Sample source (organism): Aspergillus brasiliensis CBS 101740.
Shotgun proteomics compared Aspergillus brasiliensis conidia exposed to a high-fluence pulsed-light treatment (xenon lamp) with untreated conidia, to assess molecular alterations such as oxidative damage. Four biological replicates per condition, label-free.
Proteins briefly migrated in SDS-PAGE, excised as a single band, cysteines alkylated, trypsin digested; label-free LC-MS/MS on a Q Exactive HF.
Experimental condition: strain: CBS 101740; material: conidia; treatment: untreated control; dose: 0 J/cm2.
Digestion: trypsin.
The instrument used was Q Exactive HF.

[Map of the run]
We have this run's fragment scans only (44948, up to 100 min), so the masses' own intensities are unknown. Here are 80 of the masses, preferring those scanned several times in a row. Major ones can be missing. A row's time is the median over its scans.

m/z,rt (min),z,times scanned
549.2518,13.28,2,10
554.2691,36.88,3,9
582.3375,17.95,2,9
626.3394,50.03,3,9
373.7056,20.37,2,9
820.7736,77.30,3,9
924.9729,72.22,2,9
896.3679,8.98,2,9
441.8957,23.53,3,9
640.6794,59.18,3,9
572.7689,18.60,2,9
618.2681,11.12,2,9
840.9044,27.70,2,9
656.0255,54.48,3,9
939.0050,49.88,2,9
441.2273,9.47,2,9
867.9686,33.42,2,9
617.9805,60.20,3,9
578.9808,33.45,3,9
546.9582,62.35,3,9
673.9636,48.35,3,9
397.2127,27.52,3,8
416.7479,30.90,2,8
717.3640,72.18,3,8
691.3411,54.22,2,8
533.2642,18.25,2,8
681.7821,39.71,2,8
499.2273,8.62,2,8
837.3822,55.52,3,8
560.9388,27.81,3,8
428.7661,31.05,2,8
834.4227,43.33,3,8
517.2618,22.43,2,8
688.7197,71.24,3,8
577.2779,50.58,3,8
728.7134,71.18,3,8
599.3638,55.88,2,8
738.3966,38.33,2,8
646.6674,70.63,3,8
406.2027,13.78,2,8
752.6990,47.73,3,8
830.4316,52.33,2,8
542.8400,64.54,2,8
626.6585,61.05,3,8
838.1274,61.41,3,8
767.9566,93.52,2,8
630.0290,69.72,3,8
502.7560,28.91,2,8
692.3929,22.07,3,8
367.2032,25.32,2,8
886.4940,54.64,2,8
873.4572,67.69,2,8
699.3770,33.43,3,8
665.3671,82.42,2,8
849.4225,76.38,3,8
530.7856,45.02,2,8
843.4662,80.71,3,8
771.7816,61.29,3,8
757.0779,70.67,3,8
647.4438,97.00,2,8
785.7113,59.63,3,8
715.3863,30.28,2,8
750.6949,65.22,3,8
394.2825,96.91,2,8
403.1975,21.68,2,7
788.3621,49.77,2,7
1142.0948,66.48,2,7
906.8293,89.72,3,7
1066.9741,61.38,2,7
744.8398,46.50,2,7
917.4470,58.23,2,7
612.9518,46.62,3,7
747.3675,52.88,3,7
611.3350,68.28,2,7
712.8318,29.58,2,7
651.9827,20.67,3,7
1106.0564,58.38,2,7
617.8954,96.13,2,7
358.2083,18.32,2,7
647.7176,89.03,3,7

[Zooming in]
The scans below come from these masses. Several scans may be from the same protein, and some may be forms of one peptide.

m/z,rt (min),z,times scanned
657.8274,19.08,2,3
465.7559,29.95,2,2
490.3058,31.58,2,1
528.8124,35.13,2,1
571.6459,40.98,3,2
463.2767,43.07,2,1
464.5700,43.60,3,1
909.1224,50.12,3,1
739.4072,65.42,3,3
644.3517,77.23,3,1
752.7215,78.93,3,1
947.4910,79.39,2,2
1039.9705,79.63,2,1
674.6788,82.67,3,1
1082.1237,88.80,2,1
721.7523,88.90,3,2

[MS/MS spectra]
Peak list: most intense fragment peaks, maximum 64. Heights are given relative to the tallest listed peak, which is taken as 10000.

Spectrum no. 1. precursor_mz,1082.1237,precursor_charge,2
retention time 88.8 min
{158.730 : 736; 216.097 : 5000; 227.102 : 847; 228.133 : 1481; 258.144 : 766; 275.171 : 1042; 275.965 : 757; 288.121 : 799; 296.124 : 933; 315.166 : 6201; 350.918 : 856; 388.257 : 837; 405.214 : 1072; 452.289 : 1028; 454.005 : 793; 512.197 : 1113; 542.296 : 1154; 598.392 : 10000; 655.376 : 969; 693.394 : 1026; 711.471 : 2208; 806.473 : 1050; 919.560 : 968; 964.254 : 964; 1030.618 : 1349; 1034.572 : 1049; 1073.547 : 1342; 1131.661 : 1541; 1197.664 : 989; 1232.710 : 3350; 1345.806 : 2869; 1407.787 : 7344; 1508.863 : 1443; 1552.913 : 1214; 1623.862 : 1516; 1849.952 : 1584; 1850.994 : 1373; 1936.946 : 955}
Annotation:
275.171: y2+ +QK
388.257: y3+ +L
598.392: y5+ +PL
711.471: y6+ +L
1030.618: y9+ +TAF
1131.661: y10+ +T
1232.710: y11+ +T
1345.806: y12+ +L
1508.863: y13+ +Y
216.097: b2+ +TN
315.166: b3+ +V
542.296: b5+ +VQ
655.376: b6+ +L
258.144: y2-NH3+
228.133: int(VQ)
405.214: int(QLY)
452.289: int(PLLQ)
Suggested sequence: TNVVQLYLTTTAFLPLLQK
Probability correct: 99%
Protein: Uncharacterized protein (ASPBRDRAFT_137436, A0A1L9U4Y3)

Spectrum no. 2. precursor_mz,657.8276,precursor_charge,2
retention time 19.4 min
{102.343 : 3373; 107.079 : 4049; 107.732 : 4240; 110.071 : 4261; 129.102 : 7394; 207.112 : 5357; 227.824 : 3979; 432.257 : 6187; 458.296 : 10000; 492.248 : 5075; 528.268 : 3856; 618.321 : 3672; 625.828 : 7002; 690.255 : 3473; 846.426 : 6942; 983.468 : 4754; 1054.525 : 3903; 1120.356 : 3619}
Annotation:
432.257: y4+
618.321: y6+ +AD
846.426: y8+ +EV
492.248: y9++ +H
1054.525: y10+ +A
625.828: prec-CH4SO++
110.071: Imm-H
Suggested sequence: M[Oxidation]LAHEVADSGLR
Probability correct: 90%
Protein: Uncharacterized protein (ASPBRDRAFT_137436, A0A1L9U4Y3)

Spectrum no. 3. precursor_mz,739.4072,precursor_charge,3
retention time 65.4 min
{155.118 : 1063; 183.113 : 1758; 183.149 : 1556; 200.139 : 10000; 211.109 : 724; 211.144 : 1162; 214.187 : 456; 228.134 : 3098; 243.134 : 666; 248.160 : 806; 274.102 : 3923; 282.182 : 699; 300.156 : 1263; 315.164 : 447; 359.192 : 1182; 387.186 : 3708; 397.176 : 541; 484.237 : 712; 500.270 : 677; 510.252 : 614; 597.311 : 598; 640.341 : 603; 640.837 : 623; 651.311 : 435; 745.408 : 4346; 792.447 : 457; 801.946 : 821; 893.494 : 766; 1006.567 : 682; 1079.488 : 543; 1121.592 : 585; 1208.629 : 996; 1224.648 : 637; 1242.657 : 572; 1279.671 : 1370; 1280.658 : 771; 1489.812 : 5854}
Annotation:
248.160: y2+ +TK
792.447: y7+
893.494: y8+ +T
1006.567: y9+ +I
1121.592: y10+ +D
1208.629: y11+ +S
1279.671: y12+ +A
640.341: y12++
1489.812: y14+ +PI
745.408: y14++
801.946: y15++ +I
228.134: b2+ +NI
315.164: b3+ +S
211.109: b2-NH3+
200.139: a2+
183.149: int(IP-CO)
211.144: int(IP)
243.134: int(EI)
274.102: int(SGE)
282.182: int(PIA)
300.156: int(GEI)
387.186: int(ISGE)
484.237: int(PIASD)
640.837: y12++ isotope
Suggested sequence: NISGEIIPIASDITSKESITK
Probability correct: 99%
Protein: Uncharacterized protein (ASPBRDRAFT_137436, A0A1L9U4Y3)

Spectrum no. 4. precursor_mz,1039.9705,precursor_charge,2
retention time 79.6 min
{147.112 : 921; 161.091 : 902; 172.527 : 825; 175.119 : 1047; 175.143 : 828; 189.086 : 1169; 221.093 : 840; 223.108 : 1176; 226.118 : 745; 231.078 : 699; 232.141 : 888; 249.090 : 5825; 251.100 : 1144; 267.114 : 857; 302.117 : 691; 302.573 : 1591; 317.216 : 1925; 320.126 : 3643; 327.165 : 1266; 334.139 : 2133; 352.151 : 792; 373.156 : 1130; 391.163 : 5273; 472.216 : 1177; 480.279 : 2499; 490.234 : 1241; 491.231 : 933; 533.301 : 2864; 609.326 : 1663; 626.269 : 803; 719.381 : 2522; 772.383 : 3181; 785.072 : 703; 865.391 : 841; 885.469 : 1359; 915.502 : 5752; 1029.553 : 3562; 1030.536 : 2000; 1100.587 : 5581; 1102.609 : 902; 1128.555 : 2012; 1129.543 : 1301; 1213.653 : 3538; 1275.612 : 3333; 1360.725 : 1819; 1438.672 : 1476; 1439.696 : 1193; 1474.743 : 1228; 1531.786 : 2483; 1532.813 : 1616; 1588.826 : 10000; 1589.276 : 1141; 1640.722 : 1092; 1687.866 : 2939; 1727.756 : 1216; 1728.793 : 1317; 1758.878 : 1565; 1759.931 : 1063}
Annotation:
147.112: y1+ +K
317.216: y3+ +GL
480.279: y4+ +Y
609.326: y5+ +E
772.383: y6+ +Y
885.469: y7+ +I
1128.555: y9+ +DQ
1275.612: y10+ +F
1438.672: y11+ +Y
1640.722: y13+ +SD
1727.756: y14+ +S
189.086: b2+ +TS
352.151: b3+ +Y
334.139: b3-H2O+
161.091: a2+
Suggested sequence: TSYSSDYFDQIYEYGLK
Probability correct: 99%
Protein: glutamate--tRNA ligase (ASPBRDRAFT_157151, A0A1L9UCD9)
Further peaks fit a co-eluting peptide: M[Oxidation]TAAVGGNFIANPVWSTLGR (2+, m/z 1039.53): y1+ 175.119, y2+ 232.141, b2+ 249.090, b3+ 320.126, b4+ 391.163, y5+ 533.301, y6+ 719.381, y8+ 915.502, y12+ 1360.725, y14+ 1531.786

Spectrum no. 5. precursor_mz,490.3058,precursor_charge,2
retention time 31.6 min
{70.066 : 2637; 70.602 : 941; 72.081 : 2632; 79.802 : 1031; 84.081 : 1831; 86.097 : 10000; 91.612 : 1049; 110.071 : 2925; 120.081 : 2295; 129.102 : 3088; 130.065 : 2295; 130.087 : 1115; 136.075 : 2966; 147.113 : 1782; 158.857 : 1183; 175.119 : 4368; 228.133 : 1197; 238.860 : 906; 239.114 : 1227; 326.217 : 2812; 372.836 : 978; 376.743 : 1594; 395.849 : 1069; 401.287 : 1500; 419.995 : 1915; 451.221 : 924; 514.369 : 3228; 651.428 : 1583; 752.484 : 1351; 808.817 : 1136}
Annotation:
175.119: y1+ +R
401.287: y3+ +LL
514.369: y4+ +L
651.428: y5+ +H
326.217: y5++
752.484: y6+ +T
376.743: y6++
228.133: b2+ +LN
239.114: int(TH)
86.097: Imm-L/I
110.071: Imm-H
Suggested sequence: LNTHLLLR
Probability correct: 99%
Protein: glutamate--tRNA ligase (ASPBRDRAFT_157151, A0A1L9UCD9)

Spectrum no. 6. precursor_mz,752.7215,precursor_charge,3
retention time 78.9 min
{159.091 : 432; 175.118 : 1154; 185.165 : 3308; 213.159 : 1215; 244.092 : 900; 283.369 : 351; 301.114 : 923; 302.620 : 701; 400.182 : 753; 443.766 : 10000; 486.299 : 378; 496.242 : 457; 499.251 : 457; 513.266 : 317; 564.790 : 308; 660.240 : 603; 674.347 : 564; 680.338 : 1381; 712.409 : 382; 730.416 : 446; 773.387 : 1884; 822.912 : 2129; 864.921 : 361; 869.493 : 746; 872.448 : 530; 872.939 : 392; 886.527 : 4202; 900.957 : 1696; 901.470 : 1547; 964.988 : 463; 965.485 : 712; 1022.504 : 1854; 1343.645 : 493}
Annotation:
175.118: y1+ +R
486.299: y4+ +PTI
886.527: y7+ +PRF
443.766: y7++
680.338: y11++
773.387: y12++ +W
822.912: y13++ +V
872.448: y14++ +V
900.957: y15++ +G
964.988: y16++ +Q
1022.504: y17++ +D
213.159: b2+ +LV
513.266: b5+ +DQG
869.493: y7-NH3+
496.242: b5-NH3+
185.165: a2+
244.092: int(DQ)
301.114: int(DQG)
400.182: int(VDQG)
712.409: int(PRFPTI)
159.091: Imm-W
965.485: y16++ isotope
Suggested sequence: LVDQGVVWGWDDPRFPTIR
Probability correct: 99%
Protein: glutamate--tRNA ligase (ASPBRDRAFT_157151, A0A1L9UCD9)

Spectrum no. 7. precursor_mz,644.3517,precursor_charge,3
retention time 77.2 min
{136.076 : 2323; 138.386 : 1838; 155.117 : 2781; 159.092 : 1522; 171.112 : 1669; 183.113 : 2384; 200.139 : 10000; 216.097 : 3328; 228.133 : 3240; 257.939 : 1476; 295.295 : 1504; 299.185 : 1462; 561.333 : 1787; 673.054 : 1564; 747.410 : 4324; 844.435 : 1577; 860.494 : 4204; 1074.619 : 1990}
Annotation:
561.333: y5+
747.410: y6+ +W
860.494: y7+ +I
1074.619: y9+ +TL
228.133: b2+ +NI
200.139: a2+
216.097: int(TN)
159.092: Imm-W
Suggested sequence: NITNLDWTLIWATNKK
Probability correct: 90%
Protein: glutamate--tRNA ligase (ASPBRDRAFT_157151, A0A1L9UCD9)

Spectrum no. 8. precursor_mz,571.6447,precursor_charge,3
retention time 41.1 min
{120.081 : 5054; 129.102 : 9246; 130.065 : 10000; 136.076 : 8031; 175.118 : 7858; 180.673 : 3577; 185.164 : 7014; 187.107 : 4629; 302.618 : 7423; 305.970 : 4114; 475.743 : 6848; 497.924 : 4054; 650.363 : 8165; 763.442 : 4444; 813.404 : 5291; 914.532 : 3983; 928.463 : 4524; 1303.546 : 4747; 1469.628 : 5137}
Annotation: none made
Suggested sequence: no confident match

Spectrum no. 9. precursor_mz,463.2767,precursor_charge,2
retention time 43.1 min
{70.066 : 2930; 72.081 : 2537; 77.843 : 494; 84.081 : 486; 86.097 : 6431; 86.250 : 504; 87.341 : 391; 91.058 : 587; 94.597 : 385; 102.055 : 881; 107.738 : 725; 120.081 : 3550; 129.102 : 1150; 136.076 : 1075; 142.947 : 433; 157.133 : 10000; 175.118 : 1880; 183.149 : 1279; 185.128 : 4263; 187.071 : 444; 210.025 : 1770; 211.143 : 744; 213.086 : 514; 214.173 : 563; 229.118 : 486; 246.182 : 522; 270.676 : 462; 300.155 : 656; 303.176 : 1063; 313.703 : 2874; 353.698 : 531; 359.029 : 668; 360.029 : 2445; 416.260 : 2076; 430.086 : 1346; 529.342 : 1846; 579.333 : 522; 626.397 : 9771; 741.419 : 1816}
Annotation:
175.118: y1+ +R
303.176: y2+ +Q
416.260: y3+ +L
529.342: y4+ +L
626.397: y5+ +P
313.703: y5++
741.419: y6+ +D
185.128: b2+ +AL
300.155: b3+ +D
157.133: a2+
183.149: int(PL-CO)
211.143: int(PL)
213.086: int(DP)
229.118: int(LD)
70.066: Imm-P
86.097: Imm-L/I
Suggested sequence: ALDPLLQR
Probability correct: 99%
Protein: glutamate--tRNA ligase (ASPBRDRAFT_157151, A0A1L9UCD9)

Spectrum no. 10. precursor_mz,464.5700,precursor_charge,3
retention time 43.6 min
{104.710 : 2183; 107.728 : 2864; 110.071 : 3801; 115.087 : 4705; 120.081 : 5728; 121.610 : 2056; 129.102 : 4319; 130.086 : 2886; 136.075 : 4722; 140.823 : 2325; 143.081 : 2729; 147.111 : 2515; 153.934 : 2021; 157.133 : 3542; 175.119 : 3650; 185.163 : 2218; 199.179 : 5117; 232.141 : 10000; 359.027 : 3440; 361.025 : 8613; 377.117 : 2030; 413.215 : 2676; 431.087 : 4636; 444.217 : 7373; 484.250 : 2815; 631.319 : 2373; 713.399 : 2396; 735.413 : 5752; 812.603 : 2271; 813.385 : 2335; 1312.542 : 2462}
Annotation:
147.111: y1+ +K
413.215: y3+ +HE
484.250: y4+ +A
631.319: y5+ +F
143.081: b2+ +AA
129.102: y1-H2O+
130.086: y1-NH3+
115.087: a2+
110.071: Imm-H
120.081: Imm-F
136.075: Imm-Y
Suggested sequence: AALLNDYFAHEK
Probability correct: 90%
Protein: glutamate--tRNA ligase (ASPBRDRAFT_157151, A0A1L9UCD9)

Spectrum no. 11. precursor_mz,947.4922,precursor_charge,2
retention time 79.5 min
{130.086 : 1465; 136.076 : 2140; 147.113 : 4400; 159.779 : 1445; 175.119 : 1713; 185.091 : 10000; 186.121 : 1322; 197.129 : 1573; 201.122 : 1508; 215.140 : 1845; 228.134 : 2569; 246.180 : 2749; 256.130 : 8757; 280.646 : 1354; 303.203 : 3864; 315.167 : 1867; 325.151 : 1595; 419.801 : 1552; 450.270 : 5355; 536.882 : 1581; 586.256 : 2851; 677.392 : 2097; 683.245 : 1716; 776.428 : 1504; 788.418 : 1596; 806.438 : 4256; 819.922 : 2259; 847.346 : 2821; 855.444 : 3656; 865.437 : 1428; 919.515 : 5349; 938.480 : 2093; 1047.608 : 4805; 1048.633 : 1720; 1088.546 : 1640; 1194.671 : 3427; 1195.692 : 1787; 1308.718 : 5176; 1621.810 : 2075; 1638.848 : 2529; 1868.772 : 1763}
Annotation:
147.113: y1+ +K
246.180: y2+ +V
303.203: y3+ +G
450.270: y4+ +F
677.392: y6+ +NL
806.438: y7+ +E
919.515: y8+ +L
1047.608: y9+ +K
1194.671: y10+ +F
1308.718: y11+ +N
1638.848: y14+ +SNE
819.922: y14++
855.444: y15++ +A
185.091: b2+ +[Acetyl]-AA
256.130: b3+ +A
586.256: b6+ +SNE
847.346: b8+ +NF
1088.546: b10+ +KL
130.086: y1-NH3+
788.418: y7-H2O+
1621.810: y14-NH3+
325.151: b4-H2O+
865.437: b16-H2O++
228.134: a3+
938.480: prec-H2O++
Suggested sequence: [Acetyl]-AAASNENFKLENLFGVK
Probability correct: 99%
Protein: Uncharacterized protein (ASPBRDRAFT_137436, A0A1L9U4Y3)

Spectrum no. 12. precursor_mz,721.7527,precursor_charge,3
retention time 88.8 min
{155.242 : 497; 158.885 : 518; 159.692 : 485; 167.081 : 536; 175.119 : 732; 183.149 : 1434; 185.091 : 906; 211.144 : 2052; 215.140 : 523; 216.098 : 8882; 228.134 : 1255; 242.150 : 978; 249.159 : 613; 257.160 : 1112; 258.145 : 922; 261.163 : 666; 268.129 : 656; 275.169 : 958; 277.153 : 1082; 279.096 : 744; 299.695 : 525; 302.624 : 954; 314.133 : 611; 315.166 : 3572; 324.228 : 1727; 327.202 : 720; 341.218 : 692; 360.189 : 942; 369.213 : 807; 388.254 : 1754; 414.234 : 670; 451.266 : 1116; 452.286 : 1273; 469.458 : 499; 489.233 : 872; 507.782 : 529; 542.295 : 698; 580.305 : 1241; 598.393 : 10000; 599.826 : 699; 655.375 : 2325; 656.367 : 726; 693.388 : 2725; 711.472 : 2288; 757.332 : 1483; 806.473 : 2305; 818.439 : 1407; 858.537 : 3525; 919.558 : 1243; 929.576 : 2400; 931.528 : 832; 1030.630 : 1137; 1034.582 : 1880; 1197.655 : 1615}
Same neutral mass as scan 1, at another charge and at about the same time. Shared peaks include scan 1's b3+, b5+, b6+, y2+, y3+, y5+, y6+ and y9+.
Annotation:
275.169: y2+ +QK
388.254: y3+ +L
598.393: y5+ +PL
299.695: y5++
711.472: y6+ +L
858.537: y7+ +F
929.576: y8+ +A
1030.630: y9+ +T
216.098: b2+ +TN
315.166: b3+ +V
414.234: b4+ +V
542.295: b5+ +Q
655.375: b6+ +L
818.439: b7+ +Y
931.528: b8+ +L
257.160: y2-H2O+
258.145: y2-NH3+
183.149: int(LP-CO)
211.144: int(LP)
215.140: int(LT)
242.150: int(QL)
249.159: int(LY-CO)
277.153: int(LY)
324.228: int(LPL)
327.202: int(VVQ)
341.218: int(VQL)
452.286: int(PLLQ)
Suggested sequence: TNVVQLYLTTTAFLPLLQK
Probability correct: 99%
Protein: Uncharacterized protein (ASPBRDRAFT_137436, A0A1L9U4Y3)
Further peaks fit a co-eluting peptide: QVSPESEPIYDLILELYR (3+, m/z 722.04): y1+ 175.119, b2+ 228.134, y3+ 451.266, y4+ 580.305, y5+ 693.388, b7+ 757.332, y6+ 806.473, y7+ 919.558, y8+ 1034.582, y9+ 1197.655

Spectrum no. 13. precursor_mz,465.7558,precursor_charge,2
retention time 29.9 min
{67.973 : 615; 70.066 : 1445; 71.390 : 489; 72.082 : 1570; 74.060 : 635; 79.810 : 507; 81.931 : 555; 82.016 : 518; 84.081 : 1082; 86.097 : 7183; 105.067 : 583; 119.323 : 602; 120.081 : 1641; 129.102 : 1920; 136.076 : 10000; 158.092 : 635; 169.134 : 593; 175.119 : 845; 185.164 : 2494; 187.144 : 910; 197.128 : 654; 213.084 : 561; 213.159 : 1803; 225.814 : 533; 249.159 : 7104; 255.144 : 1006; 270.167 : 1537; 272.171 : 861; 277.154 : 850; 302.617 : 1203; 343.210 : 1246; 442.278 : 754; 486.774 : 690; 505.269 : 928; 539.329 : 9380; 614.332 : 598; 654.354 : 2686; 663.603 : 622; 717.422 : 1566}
Annotation:
175.119: y1+ +R
272.171: y2+ +P
343.210: y3+ +A
442.278: y4+ +V
539.329: y5+ +P
270.167: y5++
654.354: y6+ +D
277.154: b2+ +YI
158.092: y1-NH3+
255.144: y2-NH3+
249.159: a2+
169.134: int(PV-CO)
197.128: int(PV)
70.066: Imm-P
72.082: Imm-V
86.097: Imm-L/I
136.076: Imm-Y
Suggested sequence: YIDPVAPR
Probability correct: 99%
Protein: glutamate--tRNA ligase (ASPBRDRAFT_157151, A0A1L9UCD9)

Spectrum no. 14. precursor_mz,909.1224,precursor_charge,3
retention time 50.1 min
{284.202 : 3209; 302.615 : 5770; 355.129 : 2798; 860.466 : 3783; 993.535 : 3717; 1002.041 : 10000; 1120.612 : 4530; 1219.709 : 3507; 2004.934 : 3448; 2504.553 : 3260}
Annotation:
1120.612: y9+
860.466: y15++
1002.041: y18++ +PSV
993.535: y18-NH3++
Suggested sequence: SASTDSGDPSVGQTLTVQTLYRPTNK via the M+2 peak
Probability correct: 60%
Runners-up: other (40%)
Protein: SUI1 domain-containing protein (ASPBRDRAFT_194597, A0A1L9UPN3), if the peptide is right

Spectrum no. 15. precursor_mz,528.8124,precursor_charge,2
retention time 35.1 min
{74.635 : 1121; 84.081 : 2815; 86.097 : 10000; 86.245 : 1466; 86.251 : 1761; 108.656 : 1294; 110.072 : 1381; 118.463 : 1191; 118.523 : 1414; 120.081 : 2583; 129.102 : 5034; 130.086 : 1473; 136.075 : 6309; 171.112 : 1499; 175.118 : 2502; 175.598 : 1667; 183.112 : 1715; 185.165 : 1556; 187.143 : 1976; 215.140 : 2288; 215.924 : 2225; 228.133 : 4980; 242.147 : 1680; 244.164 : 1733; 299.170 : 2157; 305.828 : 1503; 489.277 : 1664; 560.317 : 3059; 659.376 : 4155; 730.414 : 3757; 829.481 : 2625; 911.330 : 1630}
Annotation:
175.118: y1+ +R
489.277: y4+ +SLN
560.317: y5+ +A
659.376: y6+ +V
730.414: y7+ +A
829.481: y8+ +V
228.133: b3+ +GAV
242.147: int(AVA)
86.097: Imm-L/I
Suggested sequence: GAVVAVASLNR
Probability correct: 99%
Protein: SUI1 domain-containing protein (ASPBRDRAFT_194597, A0A1L9UPN3)

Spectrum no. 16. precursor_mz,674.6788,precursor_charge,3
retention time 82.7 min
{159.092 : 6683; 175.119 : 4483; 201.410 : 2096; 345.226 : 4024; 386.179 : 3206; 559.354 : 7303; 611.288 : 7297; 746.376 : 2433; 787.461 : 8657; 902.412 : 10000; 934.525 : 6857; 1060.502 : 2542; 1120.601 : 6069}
Annotation:
175.119: y1+ +R
345.226: y3+ +GL
559.354: y5+ +TL
787.461: y7+ +LD
934.525: y8+ +F
1120.601: y9+ +W
386.179: b3+ +DRN
611.288: b5+ +PQ
902.412: b7+ +YQ
159.092: Imm-W
Suggested sequence: DRNPQYQWFLDTLGLR
Probability correct: 99%
Protein: glutamate--tRNA ligase (ASPBRDRAFT_157151, A0A1L9UCD9)

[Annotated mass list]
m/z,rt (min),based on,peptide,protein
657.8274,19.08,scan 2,M[Oxidation]LAHEVADSGLR,Uncharacterized protein (A0A1L9U4Y3)
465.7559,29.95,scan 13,YIDPVAPR,glutamate--tRNA ligase (A0A1L9UCD9)
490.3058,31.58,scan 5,LNTHLLLR,glutamate--tRNA ligase (A0A1L9UCD9)
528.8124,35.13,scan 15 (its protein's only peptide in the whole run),GAVVAVASLNR,SUI1 domain-containing protein (A0A1L9UPN3) (rests on one peptide)
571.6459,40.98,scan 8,not assigned,-
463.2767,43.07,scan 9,ALDPLLQR,glutamate--tRNA ligase (A0A1L9UCD9)
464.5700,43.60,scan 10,AALLNDYFAHEK,glutamate--tRNA ligase (A0A1L9UCD9)
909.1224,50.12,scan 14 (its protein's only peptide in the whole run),SASTDSGDPSVGQTLTVQTLYRPTNK via the M+2 peak (uncertain),"SUI1 domain-containing protein (A0A1L9UPN3), if the peptide is right (rests on one peptide)"
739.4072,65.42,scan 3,NISGEIIPIASDITSKESITK,Uncharacterized protein (A0A1L9U4Y3)
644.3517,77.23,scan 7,NITNLDWTLIWATNKK,glutamate--tRNA ligase (A0A1L9UCD9)
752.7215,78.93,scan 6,LVDQGVVWGWDDPRFPTIR,glutamate--tRNA ligase (A0A1L9UCD9)
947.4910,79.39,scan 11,[Acetyl]-AAASNENFKLENLFGVK,Uncharacterized protein (A0A1L9U4Y3)
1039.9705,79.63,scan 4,TSYSSDYFDQIYEYGLK,glutamate--tRNA ligase (A0A1L9UCD9)
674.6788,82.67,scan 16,DRNPQYQWFLDTLGLR,glutamate--tRNA ligase (A0A1L9UCD9)
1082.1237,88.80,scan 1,TNVVQLYLTTTAFLPLLQK,Uncharacterized protein (A0A1L9U4Y3)
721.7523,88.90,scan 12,TNVVQLYLTTTAFLPLLQK,Uncharacterized protein (A0A1L9U4Y3)

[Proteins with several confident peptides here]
- Scans 1, 2, 3, 11 and 12: 4 peptides of Uncharacterized protein (ASPBRDRAFT_137436, A0A1L9U4Y3). These scans cover residues 2-18, 66-86, 142-160 and 204-215 of its 294 residues.
- Scans 4, 5, 6, 7, 9, 10, 13 and 16: 8 peptides of glutamate--tRNA ligase (ASPBRDRAFT_157151, A0A1L9UCD9). These scans cover residues 106-121, 227-238, 277-293, 412-427, 452-470 and 494-517 of its 712 residues.